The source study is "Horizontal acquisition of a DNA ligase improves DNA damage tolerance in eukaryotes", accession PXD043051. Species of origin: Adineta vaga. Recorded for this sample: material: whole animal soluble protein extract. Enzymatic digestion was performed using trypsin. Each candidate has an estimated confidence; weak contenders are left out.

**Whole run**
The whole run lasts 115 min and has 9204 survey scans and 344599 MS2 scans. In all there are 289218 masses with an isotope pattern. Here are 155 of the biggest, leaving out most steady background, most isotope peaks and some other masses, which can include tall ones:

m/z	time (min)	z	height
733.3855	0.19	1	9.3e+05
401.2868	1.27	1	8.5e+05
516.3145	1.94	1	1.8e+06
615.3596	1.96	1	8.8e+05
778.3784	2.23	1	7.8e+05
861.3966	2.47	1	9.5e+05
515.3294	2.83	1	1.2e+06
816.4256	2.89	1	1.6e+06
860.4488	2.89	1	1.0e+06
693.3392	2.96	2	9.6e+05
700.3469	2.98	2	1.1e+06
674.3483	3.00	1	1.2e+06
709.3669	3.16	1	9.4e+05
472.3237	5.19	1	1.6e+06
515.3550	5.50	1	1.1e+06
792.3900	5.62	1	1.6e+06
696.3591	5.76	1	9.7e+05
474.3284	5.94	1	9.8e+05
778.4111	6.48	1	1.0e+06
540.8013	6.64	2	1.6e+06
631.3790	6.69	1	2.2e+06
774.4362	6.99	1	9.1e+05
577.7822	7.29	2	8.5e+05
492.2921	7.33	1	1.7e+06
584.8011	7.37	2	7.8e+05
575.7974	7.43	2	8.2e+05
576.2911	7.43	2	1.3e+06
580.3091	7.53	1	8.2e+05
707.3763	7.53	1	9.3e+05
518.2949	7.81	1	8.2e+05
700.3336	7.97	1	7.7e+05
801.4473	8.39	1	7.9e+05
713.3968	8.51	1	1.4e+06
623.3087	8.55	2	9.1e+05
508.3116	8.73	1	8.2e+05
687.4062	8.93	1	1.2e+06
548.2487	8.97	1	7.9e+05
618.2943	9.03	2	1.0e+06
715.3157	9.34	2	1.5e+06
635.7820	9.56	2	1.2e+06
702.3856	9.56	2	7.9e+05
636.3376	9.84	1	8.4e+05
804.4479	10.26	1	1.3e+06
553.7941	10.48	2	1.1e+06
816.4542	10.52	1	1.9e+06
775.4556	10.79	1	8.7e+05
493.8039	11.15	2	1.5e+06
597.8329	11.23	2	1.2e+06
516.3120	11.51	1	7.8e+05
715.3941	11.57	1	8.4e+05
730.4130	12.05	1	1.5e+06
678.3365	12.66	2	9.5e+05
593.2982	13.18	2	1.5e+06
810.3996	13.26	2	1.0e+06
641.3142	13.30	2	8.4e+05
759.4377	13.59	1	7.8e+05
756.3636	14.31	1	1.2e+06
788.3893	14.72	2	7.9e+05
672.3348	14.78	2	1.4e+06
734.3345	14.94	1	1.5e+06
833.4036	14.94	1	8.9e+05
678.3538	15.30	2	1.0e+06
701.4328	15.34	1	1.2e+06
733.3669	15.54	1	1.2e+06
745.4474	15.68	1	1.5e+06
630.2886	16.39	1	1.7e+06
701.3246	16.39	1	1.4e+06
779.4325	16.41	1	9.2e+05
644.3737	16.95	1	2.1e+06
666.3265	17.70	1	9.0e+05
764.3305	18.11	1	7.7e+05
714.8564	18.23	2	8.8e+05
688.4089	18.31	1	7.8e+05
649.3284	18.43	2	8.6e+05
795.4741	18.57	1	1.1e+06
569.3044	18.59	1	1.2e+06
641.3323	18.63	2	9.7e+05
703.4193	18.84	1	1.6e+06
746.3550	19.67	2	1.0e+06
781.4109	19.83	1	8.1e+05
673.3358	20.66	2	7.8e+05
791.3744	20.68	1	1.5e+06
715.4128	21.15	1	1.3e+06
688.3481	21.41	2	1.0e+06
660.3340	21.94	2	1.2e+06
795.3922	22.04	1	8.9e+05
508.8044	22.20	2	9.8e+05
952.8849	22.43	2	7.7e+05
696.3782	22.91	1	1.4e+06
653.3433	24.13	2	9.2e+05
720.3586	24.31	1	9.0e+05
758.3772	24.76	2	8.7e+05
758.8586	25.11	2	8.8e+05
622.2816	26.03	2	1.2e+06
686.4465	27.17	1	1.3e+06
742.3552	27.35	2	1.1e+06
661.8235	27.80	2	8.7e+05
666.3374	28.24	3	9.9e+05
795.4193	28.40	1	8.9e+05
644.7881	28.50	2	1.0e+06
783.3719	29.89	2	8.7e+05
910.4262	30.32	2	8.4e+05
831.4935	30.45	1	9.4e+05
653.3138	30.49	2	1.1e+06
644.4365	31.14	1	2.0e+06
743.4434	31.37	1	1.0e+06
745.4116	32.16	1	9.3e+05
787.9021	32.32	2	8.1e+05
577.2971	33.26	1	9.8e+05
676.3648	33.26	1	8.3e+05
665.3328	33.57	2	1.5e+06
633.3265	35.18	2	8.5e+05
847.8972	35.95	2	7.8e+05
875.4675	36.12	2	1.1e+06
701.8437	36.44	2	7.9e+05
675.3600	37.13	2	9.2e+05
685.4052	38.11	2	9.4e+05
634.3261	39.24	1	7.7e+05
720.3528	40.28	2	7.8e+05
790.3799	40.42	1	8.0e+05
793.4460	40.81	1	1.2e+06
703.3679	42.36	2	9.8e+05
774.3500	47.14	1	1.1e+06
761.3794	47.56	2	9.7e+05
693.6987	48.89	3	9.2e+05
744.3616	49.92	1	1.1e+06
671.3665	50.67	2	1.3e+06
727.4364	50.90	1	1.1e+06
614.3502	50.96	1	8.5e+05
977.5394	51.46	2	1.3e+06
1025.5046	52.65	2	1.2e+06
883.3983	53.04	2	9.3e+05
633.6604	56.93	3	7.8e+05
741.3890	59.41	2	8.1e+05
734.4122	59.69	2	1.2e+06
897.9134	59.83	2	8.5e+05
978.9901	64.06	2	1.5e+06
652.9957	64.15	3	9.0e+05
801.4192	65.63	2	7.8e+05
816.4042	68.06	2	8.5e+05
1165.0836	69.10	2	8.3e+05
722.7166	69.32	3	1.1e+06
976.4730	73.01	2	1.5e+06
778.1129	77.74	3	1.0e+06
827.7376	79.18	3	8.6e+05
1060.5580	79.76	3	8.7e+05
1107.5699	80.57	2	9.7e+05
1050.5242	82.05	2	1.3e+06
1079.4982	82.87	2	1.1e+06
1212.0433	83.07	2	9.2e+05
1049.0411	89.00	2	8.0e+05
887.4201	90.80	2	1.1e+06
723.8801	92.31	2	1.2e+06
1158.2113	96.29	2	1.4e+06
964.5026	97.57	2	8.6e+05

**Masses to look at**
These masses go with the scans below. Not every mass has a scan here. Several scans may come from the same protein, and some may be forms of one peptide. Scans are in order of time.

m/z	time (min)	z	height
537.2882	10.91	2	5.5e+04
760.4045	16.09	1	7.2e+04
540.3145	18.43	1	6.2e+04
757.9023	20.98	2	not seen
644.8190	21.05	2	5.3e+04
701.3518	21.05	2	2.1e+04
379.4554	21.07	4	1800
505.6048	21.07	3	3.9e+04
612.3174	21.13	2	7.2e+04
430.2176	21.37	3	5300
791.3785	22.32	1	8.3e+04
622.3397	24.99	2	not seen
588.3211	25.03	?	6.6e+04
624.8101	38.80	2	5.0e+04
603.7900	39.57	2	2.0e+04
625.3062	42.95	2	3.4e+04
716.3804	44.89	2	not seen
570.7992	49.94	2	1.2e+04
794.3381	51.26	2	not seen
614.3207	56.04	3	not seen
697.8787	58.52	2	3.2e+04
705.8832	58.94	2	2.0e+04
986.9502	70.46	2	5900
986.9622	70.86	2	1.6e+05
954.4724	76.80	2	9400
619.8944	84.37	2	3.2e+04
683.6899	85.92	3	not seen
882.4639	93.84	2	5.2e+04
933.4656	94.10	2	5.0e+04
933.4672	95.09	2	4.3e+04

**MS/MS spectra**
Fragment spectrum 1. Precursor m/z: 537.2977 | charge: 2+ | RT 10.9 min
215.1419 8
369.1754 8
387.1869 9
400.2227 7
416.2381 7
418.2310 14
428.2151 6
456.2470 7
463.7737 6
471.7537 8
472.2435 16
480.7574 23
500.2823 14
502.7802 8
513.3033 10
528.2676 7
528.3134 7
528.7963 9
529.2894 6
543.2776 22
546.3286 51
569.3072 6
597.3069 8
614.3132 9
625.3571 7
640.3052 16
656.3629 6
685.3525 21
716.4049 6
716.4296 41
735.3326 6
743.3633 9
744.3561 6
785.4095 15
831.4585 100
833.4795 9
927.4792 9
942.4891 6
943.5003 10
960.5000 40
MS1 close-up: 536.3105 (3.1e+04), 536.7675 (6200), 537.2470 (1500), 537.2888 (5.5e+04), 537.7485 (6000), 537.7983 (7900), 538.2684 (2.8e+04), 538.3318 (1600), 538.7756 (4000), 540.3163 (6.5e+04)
Annotated peaks: 418.2310 -> y4; 546.3286 -> y5 +K; 716.4296 -> y7 +GI; 831.4585 -> y8 +D; 416.2381 -> y8^2; 960.5000 -> y9 +E; 480.7574 -> y9^2; 528.2676 -> b5; 656.3629 -> b6 +K; 785.4095 -> b7 +E; 927.4792 -> b9 +AA; 400.2227 -> y4-H2O; 528.3134 -> y5-H2O; 942.4891 -> y9-H2O; 471.7537 -> y9-H2O^2; 472.2435 -> y9-NH3^2; 215.1419 -> a2
First choice: LEDGIKEAAK
Reliability: more likely than not
Other candidates: LEDAVKEAAK (less likely)
The fragments do not clearly separate these candidates.

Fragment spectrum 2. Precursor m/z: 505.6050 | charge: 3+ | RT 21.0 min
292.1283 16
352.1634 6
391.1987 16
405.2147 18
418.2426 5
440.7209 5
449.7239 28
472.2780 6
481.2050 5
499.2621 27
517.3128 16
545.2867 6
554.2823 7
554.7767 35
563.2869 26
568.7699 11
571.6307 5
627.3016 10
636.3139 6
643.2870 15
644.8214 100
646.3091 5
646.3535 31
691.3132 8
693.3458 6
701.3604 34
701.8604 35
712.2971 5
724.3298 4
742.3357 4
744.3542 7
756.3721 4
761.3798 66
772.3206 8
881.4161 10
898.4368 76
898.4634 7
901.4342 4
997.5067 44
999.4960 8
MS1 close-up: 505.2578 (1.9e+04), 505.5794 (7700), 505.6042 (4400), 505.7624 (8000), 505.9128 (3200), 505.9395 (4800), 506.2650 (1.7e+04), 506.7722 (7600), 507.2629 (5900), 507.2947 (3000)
Annotated peaks: 418.2426 -> y3 +KDR; 517.3128 -> y4 +V; 646.3535 -> y5 +E; 761.3798 -> y6 +D; 898.4368 -> y7 +H; 449.7239 -> y7^2; 997.5067 -> y8 +V; 499.2621 -> y8^2; 563.2869 -> y9^2 +Q; 644.8214 -> y10^2 +Y; 701.3604 -> y11^2 +I; 744.3542 -> y6-NH3; 881.4161 -> y7-NH3; 440.7209 -> y7-H2O^2; 554.2823 -> y9-H2O^2; 554.7767 -> y9-NH3^2; 292.1283 -> internal YQ; 352.1634 -> internal VHD; 391.1987 -> internal YQV; 405.2147 -> internal IYQ; 481.2050 -> internal VHDE; 701.8604 -> y11^2 M+1
First choice: IIYQVHDEVKDR
Reliability: almost certain

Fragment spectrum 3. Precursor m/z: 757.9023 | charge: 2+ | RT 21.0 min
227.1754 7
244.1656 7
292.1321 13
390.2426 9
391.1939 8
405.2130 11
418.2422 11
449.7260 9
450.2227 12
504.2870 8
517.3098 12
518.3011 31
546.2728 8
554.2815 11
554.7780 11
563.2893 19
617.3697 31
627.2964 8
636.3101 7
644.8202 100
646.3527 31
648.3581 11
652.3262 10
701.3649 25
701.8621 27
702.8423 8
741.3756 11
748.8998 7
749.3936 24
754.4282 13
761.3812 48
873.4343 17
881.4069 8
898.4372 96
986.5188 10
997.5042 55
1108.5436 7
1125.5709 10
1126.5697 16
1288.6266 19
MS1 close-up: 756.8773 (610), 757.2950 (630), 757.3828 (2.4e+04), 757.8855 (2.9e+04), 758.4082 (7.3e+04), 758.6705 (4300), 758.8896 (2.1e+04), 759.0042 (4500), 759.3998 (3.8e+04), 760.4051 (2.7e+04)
Same neutral mass as scan 2, in a different charge state and at about the same time. The peaks in common include that scan's y5, y6, y7, y7^2, y8, y9^2, y10^2 and y11^2.
Annotated peaks: 418.2422 -> y3 +KDR; 517.3098 -> y4 +V; 646.3527 -> y5 +E; 761.3812 -> y6 +D; 898.4372 -> y7 +H; 449.7260 -> y7^2; 997.5042 -> y8 +V; 1125.5709 -> y9 +Q; 563.2893 -> y9^2; 1288.6266 -> y10 +Y; 644.8202 -> y10^2; 701.3649 -> y11^2 +I; 227.1754 -> b2 +II; 390.2426 -> b3 +Y; 518.3011 -> b4 +Q; 617.3697 -> b5 +V; 754.4282 -> b6 +H; 881.4069 -> y7-NH3; 1108.5436 -> y9-NH3; 554.2815 -> y9-H2O^2; 554.7780 -> y9-NH3^2; 636.3101 -> y10-NH3^2; 748.8998 -> precursor-H2O^2; 749.3936 -> precursor-NH3^2; 292.1321 -> internal YQ; 405.2130 -> internal IYQ; 504.2870 -> internal IYQV; 701.8621 -> y11^2 M+1
First choice: IIYQVHDEVKDR
Reliability: almost certain

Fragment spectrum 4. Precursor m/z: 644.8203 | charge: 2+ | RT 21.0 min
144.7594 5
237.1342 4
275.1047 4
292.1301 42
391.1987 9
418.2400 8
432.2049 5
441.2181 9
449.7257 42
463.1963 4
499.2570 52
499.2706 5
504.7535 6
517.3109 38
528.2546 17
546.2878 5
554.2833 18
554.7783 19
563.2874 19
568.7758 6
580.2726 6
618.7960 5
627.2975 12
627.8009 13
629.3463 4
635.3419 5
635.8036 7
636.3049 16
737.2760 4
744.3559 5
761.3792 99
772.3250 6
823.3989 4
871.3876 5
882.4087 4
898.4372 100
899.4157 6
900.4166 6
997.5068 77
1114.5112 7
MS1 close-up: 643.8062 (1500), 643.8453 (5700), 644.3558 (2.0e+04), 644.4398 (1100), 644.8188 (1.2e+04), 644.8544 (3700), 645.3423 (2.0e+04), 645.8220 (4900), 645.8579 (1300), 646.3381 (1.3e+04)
Against scan 3, the neutral mass is about 226.16 Da lighter. Recurring here: scan 3's y3, y4, y6, y7, y7^2, y8 and y9^2. Moved by the same mass: that scan's b4 to 292.1301 (b2 here), b5 to 391.1987 (b3 here), b6 to 528.2546 (b4 here).
Annotated peaks: 418.2400 -> y3 +KDR; 517.3109 -> y4 +V; 761.3792 -> y6 +DE; 898.4372 -> y7 +H; 449.7257 -> y7^2; 997.5068 -> y8 +V; 499.2570 -> y8^2; 563.2874 -> y9^2 +Q; 292.1301 -> b2 +YQ; 391.1987 -> b3 +V; 528.2546 -> b4 +H; 772.3250 -> b6 +DE; 871.3876 -> b7 +V; 1114.5112 -> b9 +KD; 744.3559 -> y6-NH3; 554.2833 -> y9-H2O^2; 554.7783 -> y9-NH3^2; 275.1047 -> b2-NH3; 635.8036 -> precursor-H2O^2; 636.3049 -> precursor-NH3^2; 237.1342 -> internal VH
First choice: YQVHDEVKDR
Reliability: almost certain

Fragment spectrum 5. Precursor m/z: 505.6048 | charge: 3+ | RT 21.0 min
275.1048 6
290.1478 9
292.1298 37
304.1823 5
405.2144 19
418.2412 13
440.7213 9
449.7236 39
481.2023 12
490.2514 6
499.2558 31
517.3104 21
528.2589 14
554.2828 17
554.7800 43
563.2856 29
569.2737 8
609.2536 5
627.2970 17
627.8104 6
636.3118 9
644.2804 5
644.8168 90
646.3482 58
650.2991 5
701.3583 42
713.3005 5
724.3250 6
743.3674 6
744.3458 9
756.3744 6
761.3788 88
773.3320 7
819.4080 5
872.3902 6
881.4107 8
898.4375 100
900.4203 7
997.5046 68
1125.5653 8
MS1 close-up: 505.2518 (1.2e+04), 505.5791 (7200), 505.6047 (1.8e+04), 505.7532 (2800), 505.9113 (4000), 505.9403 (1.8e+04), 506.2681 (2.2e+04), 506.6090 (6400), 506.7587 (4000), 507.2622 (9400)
Same precursor as scan 2 and at about the same time. Recurring here: scan 2's y6, y7, y7^2, y8, y8^2, y9^2, y10^2 and y11^2.
Annotated peaks: 290.1478 -> y2 +DR; 418.2412 -> y3 +K; 517.3104 -> y4 +V; 646.3482 -> y5 +E; 761.3788 -> y6 +D; 898.4375 -> y7 +H; 449.7236 -> y7^2; 997.5046 -> y8 +V; 499.2558 -> y8^2; 1125.5653 -> y9 +Q; 563.2856 -> y9^2; 644.8168 -> y10^2 +Y; 701.3583 -> y11^2 +I; 743.3674 -> y6-H2O; 744.3458 -> y6-NH3; 881.4107 -> y7-NH3; 440.7213 -> y7-H2O^2; 490.2514 -> y8-H2O^2; 554.2828 -> y9-H2O^2; 292.1298 -> internal YQ; 405.2144 -> internal IYQ; 481.2023 -> internal VHDE; 528.2589 -> internal YQVH
First choice: IIYQVHDEVKDR
Reliability: almost certain

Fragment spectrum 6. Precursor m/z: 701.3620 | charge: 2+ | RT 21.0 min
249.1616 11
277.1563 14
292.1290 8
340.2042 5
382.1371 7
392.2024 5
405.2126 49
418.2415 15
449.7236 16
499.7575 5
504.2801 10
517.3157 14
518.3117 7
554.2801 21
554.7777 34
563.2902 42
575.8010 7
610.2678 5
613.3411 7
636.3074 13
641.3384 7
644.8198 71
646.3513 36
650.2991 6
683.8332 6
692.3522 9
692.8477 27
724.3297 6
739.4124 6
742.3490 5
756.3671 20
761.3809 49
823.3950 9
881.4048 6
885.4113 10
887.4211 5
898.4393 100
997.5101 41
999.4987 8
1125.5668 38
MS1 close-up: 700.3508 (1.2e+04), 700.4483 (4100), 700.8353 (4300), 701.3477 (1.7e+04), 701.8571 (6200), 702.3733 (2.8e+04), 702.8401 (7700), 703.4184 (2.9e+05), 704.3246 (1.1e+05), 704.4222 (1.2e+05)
Against scan 3, this peptide measures about 113.08 Da lighter. The peaks in common include scan 3's y5, y6, y7, y7^2, y8, y9, y9^2 and y10^2. Moved by the same mass: that scan's b3 to 277.1563 (b2 here), b4 to 405.2126 (b3 here), b5 to 504.2801 (b4 here), b6 to 641.3384 (b5 here).
Annotated peaks: 418.2415 -> y3 +KDR; 517.3157 -> y4 +V; 646.3513 -> y5 +E; 761.3809 -> y6 +D; 898.4393 -> y7 +H; 449.7236 -> y7^2; 997.5101 -> y8 +V; 1125.5668 -> y9 +Q; 563.2902 -> y9^2; 644.8198 -> y10^2 +Y; 277.1563 -> b2 +IY; 405.2126 -> b3 +Q; 504.2801 -> b4 +V; 641.3384 -> b5 +H; 756.3671 -> b6 +D; 885.4113 -> b7 +E; 881.4048 -> y7-NH3; 554.2801 -> y9-H2O^2; 554.7777 -> y9-NH3^2; 636.3074 -> y10-NH3^2; 249.1616 -> a2; 692.3522 -> precursor-H2O^2; 692.8477 -> precursor-NH3^2; 292.1290 -> internal YQ; 382.1371 -> internal HDE
First choice: IYQVHDEVKDR
Reliability: almost certain

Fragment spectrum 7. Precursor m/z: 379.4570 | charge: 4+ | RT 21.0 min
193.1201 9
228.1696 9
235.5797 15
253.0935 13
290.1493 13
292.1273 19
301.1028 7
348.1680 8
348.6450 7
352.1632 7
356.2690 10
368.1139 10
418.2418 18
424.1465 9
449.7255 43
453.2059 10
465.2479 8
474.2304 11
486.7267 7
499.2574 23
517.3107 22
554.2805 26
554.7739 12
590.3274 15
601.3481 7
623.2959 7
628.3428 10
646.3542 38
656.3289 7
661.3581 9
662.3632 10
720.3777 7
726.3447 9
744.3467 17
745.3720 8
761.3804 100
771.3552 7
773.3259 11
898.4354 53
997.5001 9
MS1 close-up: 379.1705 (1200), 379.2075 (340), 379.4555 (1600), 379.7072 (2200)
The same neutral mass as scan 2, at another charge and at about the same time. Recurring here: that scan's y3, y4, y5, y6, y7, y7^2, y8 and y8^2.
Annotated peaks: 290.1493 -> y2 +DR; 418.2418 -> y3 +K; 517.3107 -> y4 +V; 646.3542 -> y5 +E; 761.3804 -> y6 +D; 898.4354 -> y7 +H; 449.7255 -> y7^2; 997.5001 -> y8 +V; 499.2574 -> y8^2; 628.3428 -> y5-H2O; 744.3467 -> y6-NH3; 554.2805 -> y9-H2O^2; 554.7739 -> y9-NH3^2; 228.1696 -> internal VK; 253.0935 -> internal HD; 292.1273 -> internal YQ; 352.1632 -> internal VHD
First choice: IIYQVHDEVKDR
Reliability: almost certain

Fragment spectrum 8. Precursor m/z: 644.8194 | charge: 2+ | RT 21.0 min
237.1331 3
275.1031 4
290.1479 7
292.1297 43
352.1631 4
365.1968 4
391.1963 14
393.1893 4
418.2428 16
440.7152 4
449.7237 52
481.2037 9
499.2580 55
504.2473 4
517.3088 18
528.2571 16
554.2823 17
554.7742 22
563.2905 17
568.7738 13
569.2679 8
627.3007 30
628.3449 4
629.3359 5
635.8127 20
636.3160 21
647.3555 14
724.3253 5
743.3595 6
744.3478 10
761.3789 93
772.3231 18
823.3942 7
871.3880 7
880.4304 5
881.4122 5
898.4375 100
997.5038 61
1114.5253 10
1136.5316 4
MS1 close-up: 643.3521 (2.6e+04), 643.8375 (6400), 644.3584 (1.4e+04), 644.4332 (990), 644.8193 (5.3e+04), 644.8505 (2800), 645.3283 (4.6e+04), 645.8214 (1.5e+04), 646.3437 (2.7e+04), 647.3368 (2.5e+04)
Same precursor as scan 4 and at about the same time. Shared peaks include that scan's y3, y4, y6, y7, y7^2, y8, y8^2 and y9^2.
Annotated peaks: 290.1479 -> y2 +DR; 418.2428 -> y3 +K; 517.3088 -> y4 +V; 761.3789 -> y6 +DE; 898.4375 -> y7 +H; 449.7237 -> y7^2; 997.5038 -> y8 +V; 499.2580 -> y8^2; 563.2905 -> y9^2 +Q; 292.1297 -> b2 +YQ; 391.1963 -> b3 +V; 528.2571 -> b4 +H; 772.3231 -> b6 +DE; 871.3880 -> b7 +V; 1114.5253 -> b9 +KD; 628.3449 -> y5-H2O; 629.3359 -> y5-NH3; 743.3595 -> y6-H2O; 744.3478 -> y6-NH3; 880.4304 -> y7-H2O; 881.4122 -> y7-NH3; 440.7152 -> y7-H2O^2; 554.2823 -> y9-H2O^2; 554.7742 -> y9-NH3^2; 275.1031 -> b2-NH3; 635.8127 -> precursor-H2O^2; 636.3160 -> precursor-NH3^2; 237.1331 -> internal VH; 352.1631 -> internal VHD; 365.1968 -> internal QVH; 481.2037 -> internal VHDE
First choice: YQVHDEVKDR
Reliability: almost certain

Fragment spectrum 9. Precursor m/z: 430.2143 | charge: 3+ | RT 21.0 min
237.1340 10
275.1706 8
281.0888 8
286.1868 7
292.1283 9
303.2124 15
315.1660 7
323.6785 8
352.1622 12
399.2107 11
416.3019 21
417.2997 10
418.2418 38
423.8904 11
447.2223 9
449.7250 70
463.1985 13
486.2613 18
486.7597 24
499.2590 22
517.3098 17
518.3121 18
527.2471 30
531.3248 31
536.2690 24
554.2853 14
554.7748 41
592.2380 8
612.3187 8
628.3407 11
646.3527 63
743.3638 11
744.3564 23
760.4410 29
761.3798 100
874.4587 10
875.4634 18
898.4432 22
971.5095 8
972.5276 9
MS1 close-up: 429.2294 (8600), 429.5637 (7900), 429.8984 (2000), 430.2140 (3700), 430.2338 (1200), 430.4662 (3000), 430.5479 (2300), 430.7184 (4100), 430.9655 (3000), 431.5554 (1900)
The same neutral mass as scan 8, in a different charge state and at about the same time. Shared peaks include scan 8's b2, y3, y4, y6, y7, y7^2 and y8^2.
Annotated peaks: 418.2418 -> y3 +KDR; 517.3098 -> y4 +V; 646.3527 -> y5 +E; 323.6785 -> y5^2; 761.3798 -> y6 +D; 898.4432 -> y7 +H; 449.7250 -> y7^2; 499.2590 -> y8^2 +V; 292.1283 -> b2 +YQ; 628.3407 -> y5-H2O; 315.1660 -> y5-NH3^2; 743.3638 -> y6-H2O; 744.3564 -> y6-NH3; 554.2853 -> y9-H2O^2; 554.7748 -> y9-NH3^2; 237.1340 -> internal VH; 352.1622 -> internal VHD
First choice: YQVHDEVKDR
Reliability: almost certain

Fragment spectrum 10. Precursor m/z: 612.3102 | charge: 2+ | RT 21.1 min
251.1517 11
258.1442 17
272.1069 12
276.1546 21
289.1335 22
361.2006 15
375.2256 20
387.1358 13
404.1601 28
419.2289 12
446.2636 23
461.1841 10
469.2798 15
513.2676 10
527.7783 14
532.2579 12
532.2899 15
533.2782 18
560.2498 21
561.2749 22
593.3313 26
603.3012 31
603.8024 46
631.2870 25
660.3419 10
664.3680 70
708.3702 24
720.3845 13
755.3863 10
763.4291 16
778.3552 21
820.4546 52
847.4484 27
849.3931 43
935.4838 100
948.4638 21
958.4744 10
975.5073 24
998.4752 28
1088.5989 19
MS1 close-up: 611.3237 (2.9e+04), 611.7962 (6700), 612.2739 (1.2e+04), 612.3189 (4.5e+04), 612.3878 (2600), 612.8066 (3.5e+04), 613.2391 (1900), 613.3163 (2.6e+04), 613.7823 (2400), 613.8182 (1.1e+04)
Annotated peaks: 276.1546 -> y2 +EK; 375.2256 -> y3 +V; 446.2636 -> y4 +A; 593.3313 -> y5 +F; 664.3680 -> y6 +A; 763.4291 -> y7 +V; 820.4546 -> y8 +G; 935.4838 -> y9 +D; 532.2899 -> y10^2 +K; 289.1335 -> b2 +C(+57.02)K; 404.1601 -> b3 +D; 461.1841 -> b4 +G; 560.2498 -> b5 +V; 631.2870 -> b6 +A; 778.3552 -> b7 +F; 849.3931 -> b8 +A; 948.4638 -> b9 +V; 258.1442 -> y2-H2O; 272.1069 -> b2-NH3; 387.1358 -> b3-NH3; 532.2579 -> a5; 603.3012 -> precursor-H2O^2; 603.8024 -> precursor-NH3^2
First choice: C(+57.02)KDGVAFAVEK
Reliability: almost certain

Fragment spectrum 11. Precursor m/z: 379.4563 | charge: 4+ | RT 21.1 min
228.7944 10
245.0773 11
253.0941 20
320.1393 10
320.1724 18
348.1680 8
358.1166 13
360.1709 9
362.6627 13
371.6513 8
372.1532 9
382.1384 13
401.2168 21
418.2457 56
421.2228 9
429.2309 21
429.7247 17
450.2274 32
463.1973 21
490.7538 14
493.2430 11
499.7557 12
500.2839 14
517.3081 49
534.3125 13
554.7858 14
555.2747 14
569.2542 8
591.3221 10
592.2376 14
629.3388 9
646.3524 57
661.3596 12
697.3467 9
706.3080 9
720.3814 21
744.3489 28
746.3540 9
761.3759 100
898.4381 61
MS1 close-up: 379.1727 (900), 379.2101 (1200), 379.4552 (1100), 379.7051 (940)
The same precursor as scan 7 and at about the same time. Shared peaks include scan 7's y3, y4, y5, y6 and y7.
Annotated peaks: 418.2457 -> y3 +KDR; 517.3081 -> y4 +V; 646.3524 -> y5 +E; 761.3759 -> y6 +D; 898.4381 -> y7 +H; 499.7557 -> b8^2; 401.2168 -> y3-NH3; 744.3489 -> y6-NH3; 500.2839 -> b4-H2O; 490.7538 -> b8-H2O^2; 245.0773 -> internal DE; 253.0941 -> internal HD; 382.1384 -> internal HDE
First choice: IIYQVHDEVKDR
Reliability: highly likely

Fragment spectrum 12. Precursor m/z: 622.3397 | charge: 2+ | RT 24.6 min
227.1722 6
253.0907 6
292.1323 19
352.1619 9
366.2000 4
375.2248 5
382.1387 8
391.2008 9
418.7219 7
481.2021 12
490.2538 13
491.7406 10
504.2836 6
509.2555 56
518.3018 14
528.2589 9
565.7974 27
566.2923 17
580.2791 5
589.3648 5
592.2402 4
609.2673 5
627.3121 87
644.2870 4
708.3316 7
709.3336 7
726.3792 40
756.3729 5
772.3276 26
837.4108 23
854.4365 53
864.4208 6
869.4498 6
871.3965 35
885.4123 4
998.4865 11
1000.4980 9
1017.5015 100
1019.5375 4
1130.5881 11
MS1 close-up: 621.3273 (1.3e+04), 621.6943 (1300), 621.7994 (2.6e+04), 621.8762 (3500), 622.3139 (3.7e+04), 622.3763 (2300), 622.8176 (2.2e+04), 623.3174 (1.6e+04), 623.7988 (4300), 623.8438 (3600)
Against scan 3, the neutral mass is about 271.13 Da lighter. The peaks in common include scan 3's b4. Shifted by that mass: scan 3's y5 to 375.2248 (y3 here), y6 to 490.2538 (y4 here), y7 to 627.3121 (y5 here), y8 to 726.3792 (y6 here), y9 to 854.4365 (y7 here).
Annotated peaks: 375.2248 -> y3 +EVK; 490.2538 -> y4 +D; 627.3121 -> y5 +H; 726.3792 -> y6 +V; 854.4365 -> y7 +Q; 1017.5015 -> y8 +Y; 509.2555 -> y8^2; 1130.5881 -> y9 +I; 565.7974 -> y9^2; 518.3018 -> b4; 869.4498 -> b7 +VHD; 837.4108 -> y7-NH3; 418.7219 -> y7-H2O^2; 292.1323 -> internal YQ; 352.1619 -> internal VHD; 382.1387 -> internal HDE; 391.2008 -> internal YQV; 481.2021 -> internal VHDE; 504.2836 -> internal IYQV; 528.2589 -> internal YQVH
First choice: IIYQVHDEVK
Reliability: almost certain

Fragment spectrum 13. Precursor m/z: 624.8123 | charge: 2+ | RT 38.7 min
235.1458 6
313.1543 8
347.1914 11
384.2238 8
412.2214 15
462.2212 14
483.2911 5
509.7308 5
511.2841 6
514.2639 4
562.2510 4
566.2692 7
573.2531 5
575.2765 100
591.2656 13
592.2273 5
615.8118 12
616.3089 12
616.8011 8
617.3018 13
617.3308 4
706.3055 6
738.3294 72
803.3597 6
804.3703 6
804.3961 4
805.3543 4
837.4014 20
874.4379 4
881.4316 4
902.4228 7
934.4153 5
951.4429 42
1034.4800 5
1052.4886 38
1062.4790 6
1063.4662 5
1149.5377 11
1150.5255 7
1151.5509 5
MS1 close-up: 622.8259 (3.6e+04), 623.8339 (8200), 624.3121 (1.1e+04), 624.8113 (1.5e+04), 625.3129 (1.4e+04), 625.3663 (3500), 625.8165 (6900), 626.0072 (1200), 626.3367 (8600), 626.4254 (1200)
Annotated peaks: 347.1914 -> y3 +AEK; 462.2212 -> y4 +D; 591.2656 -> y5 +E; 738.3294 -> y6 +F; 837.4014 -> y7 +V; 951.4429 -> y8 +N; 1052.4886 -> y9 +T; 1149.5377 -> y10 +P; 575.2765 -> y10^2; 412.2214 -> b4; 511.2841 -> b5 +V; 902.4228 -> b8 +FED; 573.2531 -> y5-H2O; 934.4153 -> y8-NH3; 1034.4800 -> y9-H2O; 566.2692 -> y10-H2O^2; 384.2238 -> a4; 483.2911 -> a5; 615.8118 -> precursor-H2O^2; 616.3089 -> precursor-H2O^2 M+1
First choice: VPTNVFEDAEK
Reliability: almost certain

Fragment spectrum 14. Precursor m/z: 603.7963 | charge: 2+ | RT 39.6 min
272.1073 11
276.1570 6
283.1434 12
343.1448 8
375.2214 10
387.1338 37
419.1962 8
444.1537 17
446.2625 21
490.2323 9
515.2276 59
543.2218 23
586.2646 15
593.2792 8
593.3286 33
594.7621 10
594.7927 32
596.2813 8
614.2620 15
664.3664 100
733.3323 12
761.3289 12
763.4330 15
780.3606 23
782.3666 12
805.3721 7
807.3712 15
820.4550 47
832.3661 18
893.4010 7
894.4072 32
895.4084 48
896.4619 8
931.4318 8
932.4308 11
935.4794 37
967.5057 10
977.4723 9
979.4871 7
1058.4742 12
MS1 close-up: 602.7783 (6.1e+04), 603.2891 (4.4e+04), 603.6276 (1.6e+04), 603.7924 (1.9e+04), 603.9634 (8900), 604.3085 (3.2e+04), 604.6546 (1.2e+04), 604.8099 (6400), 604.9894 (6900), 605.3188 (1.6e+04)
Relative to scan 10, the neutral mass is about 17.03 Da lighter. Shared peaks include that scan's y2, y3, y4, y5, y6, y7, y8 and y9. Moved by the same mass: that scan's b2 to 272.1073, b3 to 387.1338, b4 to 444.1537, b5 to 543.2218, b6 to 614.2620.
Annotated peaks: 276.1570 -> y2 +EK; 375.2214 -> y3 +V; 446.2625 -> y4 +A; 593.3286 -> y5 +F; 664.3664 -> y6 +A; 763.4330 -> y7 +V; 820.4550 -> y8 +G; 935.4794 -> y9 +D; 272.1073 -> b2 +C(+39.99)K; 387.1338 -> b3 +D; 444.1537 -> b4 +G; 543.2218 -> b5 +V; 614.2620 -> b6 +A; 761.3289 -> b7 +F; 832.3661 -> b8 +A; 931.4318 -> b9 +V; 515.2276 -> a5; 586.2646 -> a6; 733.3323 -> a7; 594.7927 -> precursor-H2O^2
First choice: C(+39.99)KDGVAFAVEK
Reliability: more likely than not

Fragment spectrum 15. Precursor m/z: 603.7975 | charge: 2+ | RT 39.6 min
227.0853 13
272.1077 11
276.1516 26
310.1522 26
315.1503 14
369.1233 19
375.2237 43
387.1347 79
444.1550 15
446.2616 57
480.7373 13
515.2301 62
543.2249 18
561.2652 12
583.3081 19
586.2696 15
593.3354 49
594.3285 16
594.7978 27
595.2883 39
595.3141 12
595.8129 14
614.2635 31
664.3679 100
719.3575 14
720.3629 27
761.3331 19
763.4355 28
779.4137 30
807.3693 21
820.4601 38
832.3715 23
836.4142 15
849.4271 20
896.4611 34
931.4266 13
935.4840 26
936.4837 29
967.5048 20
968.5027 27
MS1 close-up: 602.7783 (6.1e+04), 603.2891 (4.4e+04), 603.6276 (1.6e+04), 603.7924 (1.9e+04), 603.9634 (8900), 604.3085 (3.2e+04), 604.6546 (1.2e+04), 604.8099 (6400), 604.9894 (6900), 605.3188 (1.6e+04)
Compared with scan 10, the neutral mass is about 17.03 Da lighter. Shared peaks include scan 10's y2, y3, y4, y5, y6, y7, y8 and y9. Shifted by that mass: that scan's b2 to 272.1077, b3 to 387.1347, b4 to 444.1550, b5 to 543.2249, b6 to 614.2635.
Annotated peaks: 276.1516 -> y2 +EK; 375.2237 -> y3 +V; 446.2616 -> y4 +A; 593.3354 -> y5 +F; 664.3679 -> y6 +A; 763.4355 -> y7 +V; 820.4601 -> y8 +G; 935.4840 -> y9 +D; 272.1077 -> b2 +C(+39.99)K; 387.1347 -> b3 +D; 444.1550 -> b4 +G; 543.2249 -> b5 +V; 614.2635 -> b6 +A; 761.3331 -> b7 +F; 832.3715 -> b8 +A; 931.4266 -> b9 +V; 369.1233 -> b3-H2O; 515.2301 -> a5; 586.2696 -> a6; 594.7978 -> precursor-H2O^2; 595.2883 -> precursor-NH3^2; 936.4837 -> y9 M+1
First choice: C(+39.99)KDGVAFAVEK
Reliability: more likely than not

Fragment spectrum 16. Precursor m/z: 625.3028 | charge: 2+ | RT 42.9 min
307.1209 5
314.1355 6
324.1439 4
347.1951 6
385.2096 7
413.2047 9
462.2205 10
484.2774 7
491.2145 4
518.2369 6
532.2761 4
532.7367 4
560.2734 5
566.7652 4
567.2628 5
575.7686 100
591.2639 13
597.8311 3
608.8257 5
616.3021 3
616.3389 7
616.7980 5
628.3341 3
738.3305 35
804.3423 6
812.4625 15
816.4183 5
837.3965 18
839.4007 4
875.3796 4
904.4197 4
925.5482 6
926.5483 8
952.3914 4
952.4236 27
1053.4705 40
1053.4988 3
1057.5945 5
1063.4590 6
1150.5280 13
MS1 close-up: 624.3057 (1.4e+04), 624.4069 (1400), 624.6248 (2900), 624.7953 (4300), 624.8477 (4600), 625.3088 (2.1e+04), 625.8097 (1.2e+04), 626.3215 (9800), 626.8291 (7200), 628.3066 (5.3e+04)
Against scan 13, the neutral mass is about 0.98 Da heavier. Shared peaks include that scan's y3, y4, y5, y6 and y7. Moved by the same mass, divided by the ion's charge: that scan's b4 to 413.2047, y8 to 952.4236, y9 to 1053.4705, y10 to 1150.5280, y10^2 to 575.7686.
Annotated peaks: 347.1951 -> y3 +AEK; 462.2205 -> y4 +D; 591.2639 -> y5 +E; 738.3305 -> y6 +F; 837.3965 -> y7 +V; 952.4236 -> y8 +N(+0.98); 1053.4705 -> y9 +T; 1150.5280 -> y10 +P; 575.7686 -> y10^2; 413.2047 -> b4; 518.2369 -> y9-H2O^2; 566.7652 -> y10-H2O^2; 385.2096 -> a4; 616.3021 -> precursor-H2O^2; 314.1355 -> internal PTN(+0.98); 491.2145 -> internal N(+0.98)VFE; 560.2734 -> internal PTN(+0.98)VF; 567.2628 -> y10-H2O^2 M+1
First choice: VPTN(+0.98)VFEDAEK
Reliability: almost certain

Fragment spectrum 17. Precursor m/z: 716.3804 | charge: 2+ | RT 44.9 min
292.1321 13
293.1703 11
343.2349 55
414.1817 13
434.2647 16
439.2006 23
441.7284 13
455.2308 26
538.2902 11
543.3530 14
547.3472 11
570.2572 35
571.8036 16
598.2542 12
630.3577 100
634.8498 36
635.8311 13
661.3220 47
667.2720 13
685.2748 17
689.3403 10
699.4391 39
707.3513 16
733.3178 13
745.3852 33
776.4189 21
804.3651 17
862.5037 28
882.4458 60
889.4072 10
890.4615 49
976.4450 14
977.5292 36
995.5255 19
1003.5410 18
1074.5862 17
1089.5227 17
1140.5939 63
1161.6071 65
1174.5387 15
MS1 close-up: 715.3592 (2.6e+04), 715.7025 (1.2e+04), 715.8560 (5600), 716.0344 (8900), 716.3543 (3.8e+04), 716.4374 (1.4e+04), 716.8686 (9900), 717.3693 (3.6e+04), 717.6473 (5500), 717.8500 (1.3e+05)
Annotated peaks: 343.2349 -> y3 +PVK; 543.3530 -> y5 +SI; 699.4391 -> y7 +GV; 862.5037 -> y8 +Y; 977.5292 -> y9 +D; 1140.5939 -> y10 +Y; 634.8498 -> y11^2 +K; 455.2308 -> b3 +YKY; 570.2572 -> b4 +D; 733.3178 -> b5 +Y; 889.4072 -> b7 +GV; 976.4450 -> b8 +S; 1089.5227 -> b9 +I
First choice: YKYDYGVSIPVK
Reliability: almost certain

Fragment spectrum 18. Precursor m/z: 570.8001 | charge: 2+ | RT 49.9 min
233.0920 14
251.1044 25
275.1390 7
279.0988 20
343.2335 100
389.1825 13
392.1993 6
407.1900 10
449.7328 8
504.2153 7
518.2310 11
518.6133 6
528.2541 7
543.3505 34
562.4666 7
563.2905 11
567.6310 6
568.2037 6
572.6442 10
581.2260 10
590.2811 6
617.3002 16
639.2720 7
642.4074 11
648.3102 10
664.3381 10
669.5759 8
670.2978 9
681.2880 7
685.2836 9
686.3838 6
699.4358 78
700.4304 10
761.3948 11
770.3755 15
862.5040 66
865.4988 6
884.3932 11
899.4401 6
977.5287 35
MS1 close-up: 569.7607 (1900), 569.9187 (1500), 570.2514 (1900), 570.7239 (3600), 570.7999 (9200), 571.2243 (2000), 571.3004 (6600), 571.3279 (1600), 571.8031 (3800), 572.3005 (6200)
Against scan 17, the neutral mass is about 291.16 Da lighter. Recurring here: scan 17's y3, y5, y7, y8 and y9. Shifted by that mass: scan 17's b4 to 279.0988 (b2 here), b8 to 685.2836 (b6 here).
Annotated peaks: 343.2335 -> y3 +PVK; 543.3505 -> y5 +SI; 699.4358 -> y7 +GV; 862.5040 -> y8 +Y; 977.5287 -> y9 +D; 279.0988 -> b2 +YD; 685.2836 -> b6; 251.1044 -> a2; 407.1900 -> internal YGVS
First choice: YDYGVSIPVK
Reliability: almost certain

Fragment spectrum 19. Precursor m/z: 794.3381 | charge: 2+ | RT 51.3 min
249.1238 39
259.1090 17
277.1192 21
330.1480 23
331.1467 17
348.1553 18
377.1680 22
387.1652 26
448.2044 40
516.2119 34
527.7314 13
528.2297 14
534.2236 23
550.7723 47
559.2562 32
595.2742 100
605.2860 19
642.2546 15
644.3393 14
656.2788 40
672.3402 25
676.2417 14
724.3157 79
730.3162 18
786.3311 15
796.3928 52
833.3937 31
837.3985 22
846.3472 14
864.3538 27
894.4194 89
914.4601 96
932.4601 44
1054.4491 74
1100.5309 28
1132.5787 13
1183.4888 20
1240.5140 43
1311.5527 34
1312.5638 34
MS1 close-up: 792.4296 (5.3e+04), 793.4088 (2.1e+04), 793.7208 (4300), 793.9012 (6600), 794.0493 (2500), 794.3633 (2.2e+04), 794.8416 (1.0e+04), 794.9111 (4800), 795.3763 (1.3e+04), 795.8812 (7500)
Annotated peaks: 377.1680 -> y3 +DDK; 448.2044 -> y4 +A; 595.2742 -> y5 +F; 724.3157 -> y6 +E; 837.3985 -> y7 +I; 894.4194 -> y8 +G; 1054.4491 -> y9 +C(+57.02); 527.7314 -> y9^2; 1183.4888 -> y10 +E; 1240.5140 -> y11 +G; 1311.5527 -> y12 +A; 656.2788 -> y12^2; 277.1192 -> b2 +EF; 348.1553 -> b3 +A; 534.2236 -> b5 +GE; 864.3538 -> b8 +C(+57.02)GI; 259.1090 -> b2-H2O; 330.1480 -> b3-H2O; 387.1652 -> b4-H2O; 516.2119 -> b5-H2O; 676.2417 -> b6-H2O; 846.3472 -> b8-H2O; 249.1238 -> a2; 528.2297 -> y9^2 M+1; 1312.5638 -> y12 M+1
First choice: EFAGEC(+57.02)GIEFADDK
Reliability: almost certain

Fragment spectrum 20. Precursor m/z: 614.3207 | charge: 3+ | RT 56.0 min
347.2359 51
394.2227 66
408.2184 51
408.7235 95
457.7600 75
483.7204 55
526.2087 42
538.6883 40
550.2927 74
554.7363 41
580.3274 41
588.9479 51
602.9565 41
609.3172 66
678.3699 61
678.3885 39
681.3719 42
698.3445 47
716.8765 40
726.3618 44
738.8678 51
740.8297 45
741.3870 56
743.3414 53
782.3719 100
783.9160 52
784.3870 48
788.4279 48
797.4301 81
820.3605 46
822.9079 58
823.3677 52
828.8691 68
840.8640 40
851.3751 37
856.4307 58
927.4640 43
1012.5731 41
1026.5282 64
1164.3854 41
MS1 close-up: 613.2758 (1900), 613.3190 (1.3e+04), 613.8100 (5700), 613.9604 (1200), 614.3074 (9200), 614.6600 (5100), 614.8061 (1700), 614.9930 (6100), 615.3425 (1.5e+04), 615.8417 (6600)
Annotated peaks: no assignments
First choice: unidentified

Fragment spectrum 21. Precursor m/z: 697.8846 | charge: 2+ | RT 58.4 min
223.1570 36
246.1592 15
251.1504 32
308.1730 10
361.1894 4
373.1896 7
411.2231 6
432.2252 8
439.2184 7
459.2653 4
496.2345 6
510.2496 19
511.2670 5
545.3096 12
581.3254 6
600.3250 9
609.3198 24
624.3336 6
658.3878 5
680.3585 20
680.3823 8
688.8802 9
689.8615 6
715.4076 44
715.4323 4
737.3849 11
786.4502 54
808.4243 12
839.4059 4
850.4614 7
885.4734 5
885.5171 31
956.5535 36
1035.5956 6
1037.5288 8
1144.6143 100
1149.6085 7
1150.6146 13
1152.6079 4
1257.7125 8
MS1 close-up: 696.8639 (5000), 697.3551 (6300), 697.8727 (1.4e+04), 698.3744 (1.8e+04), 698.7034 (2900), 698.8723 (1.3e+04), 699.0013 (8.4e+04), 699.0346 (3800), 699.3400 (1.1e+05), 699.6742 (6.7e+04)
Annotated peaks: 246.1592 -> y2 +AR; 361.1894 -> y3 +D; 432.2252 -> y4 +A; 545.3096 -> y5 +L; 658.3878 -> y6 +L; 715.4076 -> y7 +G; 786.4502 -> y8 +A; 885.5171 -> y9 +V; 956.5535 -> y10 +A; 1144.6143 -> y12 +GM; 1257.7125 -> y13 +I; 251.1504 -> b2 +HI; 308.1730 -> b3 +G; 439.2184 -> b4 +M; 510.2496 -> b5 +A; 609.3198 -> b6 +V; 680.3585 -> b7 +A; 737.3849 -> b8 +G; 850.4614 -> b9 +L; 1149.6085 -> b12 +LAD; 223.1570 -> a2; 581.3254 -> a6; 688.8802 -> precursor-H2O^2; 373.1896 -> internal IGMA
First choice: HIGMAVAGLLADAR
Reliability: almost certain

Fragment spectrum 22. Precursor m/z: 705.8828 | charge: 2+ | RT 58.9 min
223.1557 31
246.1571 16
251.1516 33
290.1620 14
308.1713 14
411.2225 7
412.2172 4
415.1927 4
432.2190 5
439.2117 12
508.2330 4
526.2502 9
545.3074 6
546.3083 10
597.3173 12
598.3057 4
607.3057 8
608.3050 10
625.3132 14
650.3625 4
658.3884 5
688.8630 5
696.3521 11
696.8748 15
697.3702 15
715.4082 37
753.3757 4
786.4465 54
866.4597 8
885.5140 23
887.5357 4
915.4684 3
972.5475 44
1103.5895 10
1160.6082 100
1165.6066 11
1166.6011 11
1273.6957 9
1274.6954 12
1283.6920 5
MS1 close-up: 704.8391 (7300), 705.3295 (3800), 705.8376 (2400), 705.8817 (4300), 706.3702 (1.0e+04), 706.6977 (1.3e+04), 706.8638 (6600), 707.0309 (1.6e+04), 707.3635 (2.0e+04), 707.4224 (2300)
Compared with scan 21, the neutral mass is about 16.00 Da heavier. Recurring here: scan 21's b3, y2, y4, y5, y6, y7, y8 and y9. Moved by the same mass: scan 21's b5 to 526.2502, b6 to 625.3132, b7 to 696.3521, b8 to 753.3757, b9 to 866.4597.
Annotated peaks: 246.1571 -> y2 +AR; 432.2190 -> y4 +AD; 545.3074 -> y5 +L; 658.3884 -> y6 +L; 715.4082 -> y7 +G; 786.4465 -> y8 +A; 885.5140 -> y9 +V; 1103.5895 -> y11 +M(+15.99)A; 1160.6082 -> y12 +G; 1273.6957 -> y13 +I; 251.1516 -> b2 +HI; 308.1713 -> b3 +G; 526.2502 -> b5 +M(+15.99)A; 625.3132 -> b6 +V; 696.3521 -> b7 +A; 753.3757 -> b8 +G; 866.4597 -> b9 +L; 1165.6066 -> b12 +LAD; 415.1927 -> y4-NH3; 290.1620 -> b3-H2O; 508.2330 -> b5-H2O; 607.3057 -> b6-H2O; 223.1557 -> a2; 597.3173 -> a6; 696.8748 -> precursor-H2O^2; 697.3702 -> precursor-NH3^2; 1166.6011 -> b12 M+1; 1274.6954 -> y13 M+1
First choice: HIGM(+15.99)AVAGLLADAR
Reliability: almost certain

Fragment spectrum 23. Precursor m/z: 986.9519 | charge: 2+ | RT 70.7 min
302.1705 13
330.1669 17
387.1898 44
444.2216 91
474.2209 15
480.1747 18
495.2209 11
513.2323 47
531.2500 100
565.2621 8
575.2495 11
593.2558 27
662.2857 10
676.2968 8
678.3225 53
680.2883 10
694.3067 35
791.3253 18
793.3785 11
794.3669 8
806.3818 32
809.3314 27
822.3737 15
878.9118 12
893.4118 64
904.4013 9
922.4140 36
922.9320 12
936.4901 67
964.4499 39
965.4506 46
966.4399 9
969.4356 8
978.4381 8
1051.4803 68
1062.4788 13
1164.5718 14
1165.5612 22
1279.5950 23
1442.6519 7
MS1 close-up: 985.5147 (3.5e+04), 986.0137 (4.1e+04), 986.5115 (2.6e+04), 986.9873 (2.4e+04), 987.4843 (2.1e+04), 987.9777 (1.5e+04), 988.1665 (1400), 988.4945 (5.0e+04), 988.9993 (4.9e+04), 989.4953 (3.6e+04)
Annotated peaks: 444.2216 -> y4; 678.3225 -> y6 +FS; 806.3818 -> y7 +Q; 893.4118 -> y8 +S; 964.4499 -> y9 +A; 1051.4803 -> y10 +S; 1164.5718 -> y11 +L; 1279.5950 -> y12 +D; 822.3737 -> y16^2; 878.9118 -> y17^2 +I; 330.1669 -> b3 +(+42.01)-SSI; 387.1898 -> b4 +G; 474.2209 -> b5 +S; 694.3067 -> b7 +GY; 809.3314 -> b8 +D; 922.4140 -> b9 +L; 1442.6519 -> b14; 513.2323 -> b6-H2O; 676.2968 -> b7-H2O; 791.3253 -> b8-H2O; 904.4013 -> b9-H2O; 1062.4788 -> b11-H2O; 302.1705 -> a3; 978.4381 -> precursor-NH3^2; 965.4506 -> y9 M+1
First choice: (+42.01)-SSIGSGYDLSASQFSPDGR
Reliability: almost certain

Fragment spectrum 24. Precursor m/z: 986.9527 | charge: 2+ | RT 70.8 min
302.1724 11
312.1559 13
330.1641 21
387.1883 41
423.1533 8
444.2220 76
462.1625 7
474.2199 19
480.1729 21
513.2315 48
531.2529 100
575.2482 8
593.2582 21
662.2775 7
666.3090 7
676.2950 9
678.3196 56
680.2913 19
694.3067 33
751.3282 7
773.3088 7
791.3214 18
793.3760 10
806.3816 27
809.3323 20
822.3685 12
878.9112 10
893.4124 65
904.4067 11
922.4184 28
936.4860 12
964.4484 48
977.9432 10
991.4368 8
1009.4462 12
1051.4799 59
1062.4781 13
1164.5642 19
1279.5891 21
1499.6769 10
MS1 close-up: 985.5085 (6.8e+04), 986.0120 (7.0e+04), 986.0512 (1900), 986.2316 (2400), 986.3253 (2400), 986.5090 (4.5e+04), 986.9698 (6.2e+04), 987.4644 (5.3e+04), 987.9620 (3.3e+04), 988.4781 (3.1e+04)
Same precursor as scan 23 and at about the same time. Recurring here: that scan's y7, y8, y9, y10, y11, y12, y16^2 and y17^2.
Annotated peaks: 444.2220 -> y4; 531.2529 -> y5 +S; 678.3196 -> y6 +F; 806.3816 -> y7 +Q; 893.4124 -> y8 +S; 964.4484 -> y9 +A; 1051.4799 -> y10 +S; 1164.5642 -> y11 +L; 1279.5891 -> y12 +D; 1499.6769 -> y14 +GY; 822.3685 -> y16^2 +GS; 878.9112 -> y17^2 +I; 330.1641 -> b3 +(+42.01)-SSI; 387.1883 -> b4 +G; 474.2199 -> b5 +S; 694.3067 -> b7 +GY; 809.3323 -> b8 +D; 922.4184 -> b9 +L; 1009.4462 -> b10 +S; 312.1559 -> b3-H2O; 513.2315 -> b6-H2O; 676.2950 -> b7-H2O; 791.3214 -> b8-H2O; 904.4067 -> b9-H2O; 991.4368 -> b10-H2O; 1062.4781 -> b11-H2O; 302.1724 -> a3; 666.3090 -> a7; 977.9432 -> precursor-H2O^2; 423.1533 -> internal SGYD
First choice: (+42.01)-SSIGSGYDLSASQFSPDGR
Reliability: almost certain

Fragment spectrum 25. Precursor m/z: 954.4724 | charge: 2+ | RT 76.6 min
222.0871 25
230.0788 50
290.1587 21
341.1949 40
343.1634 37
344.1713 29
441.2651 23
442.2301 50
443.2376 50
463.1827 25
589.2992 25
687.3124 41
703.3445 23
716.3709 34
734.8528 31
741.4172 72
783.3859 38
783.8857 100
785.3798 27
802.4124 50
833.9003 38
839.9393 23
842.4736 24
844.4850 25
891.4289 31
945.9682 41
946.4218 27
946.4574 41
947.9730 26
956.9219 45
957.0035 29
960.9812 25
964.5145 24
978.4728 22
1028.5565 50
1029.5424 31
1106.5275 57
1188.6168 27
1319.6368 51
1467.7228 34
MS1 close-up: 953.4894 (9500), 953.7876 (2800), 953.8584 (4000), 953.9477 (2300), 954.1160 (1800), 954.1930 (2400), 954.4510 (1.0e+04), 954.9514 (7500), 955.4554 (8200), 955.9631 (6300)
Annotated peaks: 341.1949 -> y3 +HGK; 716.3709 -> y6 +EFV; 978.4728 -> y8 +FD; 1106.5275 -> y9 +Q; 1319.6368 -> y11 +NV; 783.3859 -> y13^2 +VF; 839.9393 -> y14^2 +I; 230.0788 -> b2 +ND; 343.1634 -> b3 +I; 442.2301 -> b4 +V; 589.2992 -> b5 +F; 703.3445 -> b6 +N; 802.4124 -> b7 +V; 785.3798 -> b7-NH3; 945.9682 -> precursor-NH3^2
First choice: NDIVFNVQFDEFVHGK
Reliability: almost certain

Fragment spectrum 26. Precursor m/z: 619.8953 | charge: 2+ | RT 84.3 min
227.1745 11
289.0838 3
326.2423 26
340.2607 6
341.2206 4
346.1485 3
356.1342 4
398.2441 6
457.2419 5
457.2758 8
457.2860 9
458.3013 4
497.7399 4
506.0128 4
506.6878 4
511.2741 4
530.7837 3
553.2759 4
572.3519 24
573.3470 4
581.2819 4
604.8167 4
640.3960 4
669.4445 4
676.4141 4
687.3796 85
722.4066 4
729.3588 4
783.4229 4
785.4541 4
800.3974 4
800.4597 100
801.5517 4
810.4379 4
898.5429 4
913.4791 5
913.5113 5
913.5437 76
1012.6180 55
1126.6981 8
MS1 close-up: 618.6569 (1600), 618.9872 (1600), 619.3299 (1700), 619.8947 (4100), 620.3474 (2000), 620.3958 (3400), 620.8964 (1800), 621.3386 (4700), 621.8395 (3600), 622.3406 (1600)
Annotated peaks: 572.3519 -> y5; 687.3796 -> y6 +D; 800.4597 -> y7 +L; 913.5437 -> y8 +L; 457.2758 -> y8^2; 1012.6180 -> y9 +V; 227.1745 -> b2 +LL; 326.2423 -> b3 +V
First choice: LLVLLDNLGIR
Reliability: almost certain

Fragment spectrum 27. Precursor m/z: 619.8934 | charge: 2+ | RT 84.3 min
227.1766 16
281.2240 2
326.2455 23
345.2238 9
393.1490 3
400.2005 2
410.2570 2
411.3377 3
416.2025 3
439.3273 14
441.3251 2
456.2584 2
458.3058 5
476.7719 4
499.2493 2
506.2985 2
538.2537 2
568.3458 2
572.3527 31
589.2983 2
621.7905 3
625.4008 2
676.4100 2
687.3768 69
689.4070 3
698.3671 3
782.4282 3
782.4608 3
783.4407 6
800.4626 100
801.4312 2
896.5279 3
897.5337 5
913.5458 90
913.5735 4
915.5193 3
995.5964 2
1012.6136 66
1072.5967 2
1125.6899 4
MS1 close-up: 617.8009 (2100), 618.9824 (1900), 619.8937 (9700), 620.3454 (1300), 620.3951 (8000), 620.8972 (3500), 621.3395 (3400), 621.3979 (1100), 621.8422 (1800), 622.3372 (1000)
Same precursor as scan 26 and at about the same time. The peaks in common include that scan's b2, b3, y5, y6, y7, y8 and y9.
Annotated peaks: 345.2238 -> y3 +GIR; 458.3058 -> y4 +L; 572.3527 -> y5 +N; 687.3768 -> y6 +D; 800.4626 -> y7 +L; 913.5458 -> y8 +L; 1012.6136 -> y9 +V; 1125.6899 -> y10 +L; 227.1766 -> b2 +LL; 326.2455 -> b3 +V; 439.3273 -> b4 +L; 783.4407 -> y7-NH3; 896.5279 -> y8-NH3; 995.5964 -> y9-NH3
First choice: LLVLLDNLGIR
Reliability: almost certain

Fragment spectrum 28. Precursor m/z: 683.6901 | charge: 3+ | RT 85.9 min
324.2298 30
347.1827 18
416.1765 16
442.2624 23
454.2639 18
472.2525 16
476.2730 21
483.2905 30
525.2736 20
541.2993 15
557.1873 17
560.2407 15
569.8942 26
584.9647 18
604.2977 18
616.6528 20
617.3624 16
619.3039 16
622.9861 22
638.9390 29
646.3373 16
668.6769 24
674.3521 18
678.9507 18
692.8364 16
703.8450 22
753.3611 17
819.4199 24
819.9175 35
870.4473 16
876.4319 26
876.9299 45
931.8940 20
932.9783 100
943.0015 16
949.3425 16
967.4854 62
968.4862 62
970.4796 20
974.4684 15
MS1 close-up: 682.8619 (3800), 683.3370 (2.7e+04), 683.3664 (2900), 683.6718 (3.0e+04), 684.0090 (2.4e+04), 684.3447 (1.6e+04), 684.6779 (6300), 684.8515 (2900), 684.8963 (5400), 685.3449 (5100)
Annotated peaks: no assignments
First choice: no reliable match

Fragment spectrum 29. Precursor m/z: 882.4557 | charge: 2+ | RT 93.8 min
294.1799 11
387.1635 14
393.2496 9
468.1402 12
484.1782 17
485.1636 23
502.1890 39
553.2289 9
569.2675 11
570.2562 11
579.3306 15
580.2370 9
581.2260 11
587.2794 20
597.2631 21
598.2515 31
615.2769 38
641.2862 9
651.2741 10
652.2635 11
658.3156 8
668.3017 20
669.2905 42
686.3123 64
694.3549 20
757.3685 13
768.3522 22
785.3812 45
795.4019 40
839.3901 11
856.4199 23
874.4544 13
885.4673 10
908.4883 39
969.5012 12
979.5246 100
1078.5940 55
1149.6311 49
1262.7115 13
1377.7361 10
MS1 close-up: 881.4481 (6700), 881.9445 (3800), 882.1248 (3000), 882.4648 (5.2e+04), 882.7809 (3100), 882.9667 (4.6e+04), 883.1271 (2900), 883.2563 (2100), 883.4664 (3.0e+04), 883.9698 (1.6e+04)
Annotated peaks: 294.1799 -> y2 +FK; 393.2496 -> y3 +V; 579.3306 -> y4 +W; 694.3549 -> y5 +D; 795.4019 -> y6 +T; 908.4883 -> y7 +L; 979.5246 -> y8 +A; 1078.5940 -> y9 +V; 1149.6311 -> y10 +A; 1262.7115 -> y11 +L; 1377.7361 -> y12 +D; 387.1635 -> b4; 502.1890 -> b5 +D; 615.2769 -> b6 +L; 686.3123 -> b7 +A; 785.3812 -> b8 +V; 856.4199 -> b9 +A; 969.5012 -> b10 +L; 484.1782 -> b5-H2O; 485.1636 -> b5-NH3; 597.2631 -> b6-H2O; 598.2515 -> b6-NH3; 668.3017 -> b7-H2O; 669.2905 -> b7-NH3; 768.3522 -> b8-NH3; 839.3901 -> b9-NH3; 587.2794 -> a6; 658.3156 -> a7
First choice: SGNQDLAVALTDWVFK
Reliability: almost certain

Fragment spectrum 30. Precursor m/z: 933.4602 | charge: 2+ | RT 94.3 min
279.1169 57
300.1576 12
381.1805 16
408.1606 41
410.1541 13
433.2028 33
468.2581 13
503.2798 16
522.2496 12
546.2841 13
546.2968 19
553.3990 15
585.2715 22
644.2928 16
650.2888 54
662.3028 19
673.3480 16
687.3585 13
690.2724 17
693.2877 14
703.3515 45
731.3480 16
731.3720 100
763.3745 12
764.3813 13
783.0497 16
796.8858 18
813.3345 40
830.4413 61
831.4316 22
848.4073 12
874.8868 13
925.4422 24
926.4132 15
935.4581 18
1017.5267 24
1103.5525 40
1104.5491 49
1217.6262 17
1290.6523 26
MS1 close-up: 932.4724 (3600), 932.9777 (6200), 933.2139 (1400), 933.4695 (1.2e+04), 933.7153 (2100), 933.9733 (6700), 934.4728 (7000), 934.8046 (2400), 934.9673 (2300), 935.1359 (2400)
Annotated peaks: 433.2028 -> y4; 731.3720 -> y7 +GQL; 830.4413 -> y8 +V; 1103.5525 -> y10 +SW; 673.3480 -> y12^2 +EL; 279.1169 -> b2 +MF; 408.1606 -> b3 +E; 650.2888 -> b5 +LE; 763.3745 -> b6 +L; 1104.5491 -> y10 M+1
First choice: MFELELSWVGQLNDGK
Reliability: almost certain

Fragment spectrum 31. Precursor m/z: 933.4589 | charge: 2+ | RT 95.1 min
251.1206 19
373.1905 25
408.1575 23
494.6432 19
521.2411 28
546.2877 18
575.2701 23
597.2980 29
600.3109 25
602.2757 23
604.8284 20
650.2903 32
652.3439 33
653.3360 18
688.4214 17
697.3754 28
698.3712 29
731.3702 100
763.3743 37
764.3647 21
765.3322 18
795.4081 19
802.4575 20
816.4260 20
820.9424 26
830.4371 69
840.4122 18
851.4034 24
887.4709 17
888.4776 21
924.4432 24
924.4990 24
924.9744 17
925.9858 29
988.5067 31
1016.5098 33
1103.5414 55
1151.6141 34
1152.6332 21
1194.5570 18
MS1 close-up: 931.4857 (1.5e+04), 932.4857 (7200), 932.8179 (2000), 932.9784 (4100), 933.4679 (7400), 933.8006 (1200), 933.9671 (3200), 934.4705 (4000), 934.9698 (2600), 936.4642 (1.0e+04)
Same precursor as scan 30. Recurring here: scan 30's b3, b5, b6, y7, y8 and y10.
Annotated peaks: 546.2877 -> y5; 731.3702 -> y7 +GQ; 830.4371 -> y8 +V; 1016.5098 -> y9 +W; 1103.5414 -> y10 +S; 408.1575 -> b3 +MFE; 521.2411 -> b4 +L; 650.2903 -> b5 +E; 763.3743 -> b6 +L; 600.3109 -> y11-NH3^2; 251.1206 -> a2; 924.4432 -> precursor-H2O^2
First choice: MFELELSWVGQLNDGK
Reliability: almost certain

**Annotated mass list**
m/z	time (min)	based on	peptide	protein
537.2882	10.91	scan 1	LEDGIKEAAK (uncertain)	Proteasome subunit alpha type (A0A814A4Z8), if the peptide is right
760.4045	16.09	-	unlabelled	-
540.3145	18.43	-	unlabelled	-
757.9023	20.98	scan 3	IIYQVHDEVKDR	Proteasome subunit alpha type (A0A814A4Z8)
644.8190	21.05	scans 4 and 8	YQVHDEVKDR	Proteasome subunit alpha type (A0A814A4Z8)
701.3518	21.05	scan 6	IYQVHDEVKDR	Proteasome subunit alpha type (A0A814A4Z8)
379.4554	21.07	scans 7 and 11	IIYQVHDEVKDR	Proteasome subunit alpha type (A0A814A4Z8)
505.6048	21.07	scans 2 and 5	IIYQVHDEVKDR	Proteasome subunit alpha type (A0A814A4Z8)
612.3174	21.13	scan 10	C(+57.02)KDGVAFAVEK	Proteasome subunit alpha type (A0A814A4Z8)
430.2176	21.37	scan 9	YQVHDEVKDR	Proteasome subunit alpha type (A0A814A4Z8)
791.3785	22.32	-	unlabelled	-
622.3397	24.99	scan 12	IIYQVHDEVK	Proteasome subunit alpha type (A0A814A4Z8)
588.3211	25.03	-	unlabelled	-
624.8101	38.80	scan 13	VPTNVFEDAEK	Proteasome subunit alpha type (A0A814A4Z8)
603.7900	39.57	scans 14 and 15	C(+39.99)KDGVAFAVEK (uncertain)	Proteasome subunit alpha type (A0A814A4Z8), if the peptide is right
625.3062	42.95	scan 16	VPTN(+0.98)VFEDAEK	Proteasome subunit alpha type (A0A814A4Z8)
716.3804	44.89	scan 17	YKYDYGVSIPVK	Proteasome subunit alpha type (A0A814A4Z8)
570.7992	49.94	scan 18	YDYGVSIPVK	Proteasome subunit alpha type (A0A814A4Z8)
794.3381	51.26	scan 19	EFAGEC(+57.02)GIEFADDK	Dolichyl-diphosphooligosaccharide--protein glycosyltransferase 48 kDa subunit (A0A814BMU2)
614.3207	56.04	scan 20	unlabelled	-
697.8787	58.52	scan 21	HIGMAVAGLLADAR	Proteasome subunit alpha type (A0A814A4Z8)
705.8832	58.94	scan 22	HIGM(+15.99)AVAGLLADAR	Proteasome subunit alpha type (A0A814A4Z8)
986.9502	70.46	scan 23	(+42.01)-SSIGSGYDLSASQFSPDGR	Proteasome subunit alpha type (A0A814A4Z8)
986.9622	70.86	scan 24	(+42.01)-SSIGSGYDLSASQFSPDGR	Proteasome subunit alpha type (A0A814A4Z8)
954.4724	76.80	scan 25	NDIVFNVQFDEFVHGK	Dolichyl-diphosphooligosaccharide--protein glycosyltransferase 48 kDa subunit (A0A814BMU2)
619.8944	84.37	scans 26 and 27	LLVLLDNLGIR	Dolichyl-diphosphooligosaccharide--protein glycosyltransferase 48 kDa subunit (A0A814BMU2)
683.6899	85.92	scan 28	unlabelled	-
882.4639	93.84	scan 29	SGNQDLAVALTDWVFK	Dolichyl-diphosphooligosaccharide--protein glycosyltransferase 48 kDa subunit (A0A814BMU2)
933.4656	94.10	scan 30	MFELELSWVGQLNDGK	a variant or close relative of Proteasome subunit alpha type (A0A814A4Z8)
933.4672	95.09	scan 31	MFELELSWVGQLNDGK	a variant or close relative of Proteasome subunit alpha type (A0A814A4Z8)

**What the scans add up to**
- Scans 2, 3, 4, 5, 6, 7, 8, 9, 10, 11, 12, 13, 16, 17, 18, 21, 22, 23, 24, 30 and 31: 11 peptides of Proteasome subunit alpha type (EDS130_LOCUS10093, A0A814A4Z8, Adineta ricciae) or of its close relatives. Scans 1, 14 and 15 may belong here too.
- Scans 19, 25, 26, 27 and 29: 4 peptides of Dolichyl-diphosphooligosaccharide--protein glycosyltransferase 48 kDa subunit (XAT740_LOCUS9633, A0A814BMU2, Adineta ricciae). These scans cover residues 31-41, 124-137, 271-286 and 314-329 of its 444 residues.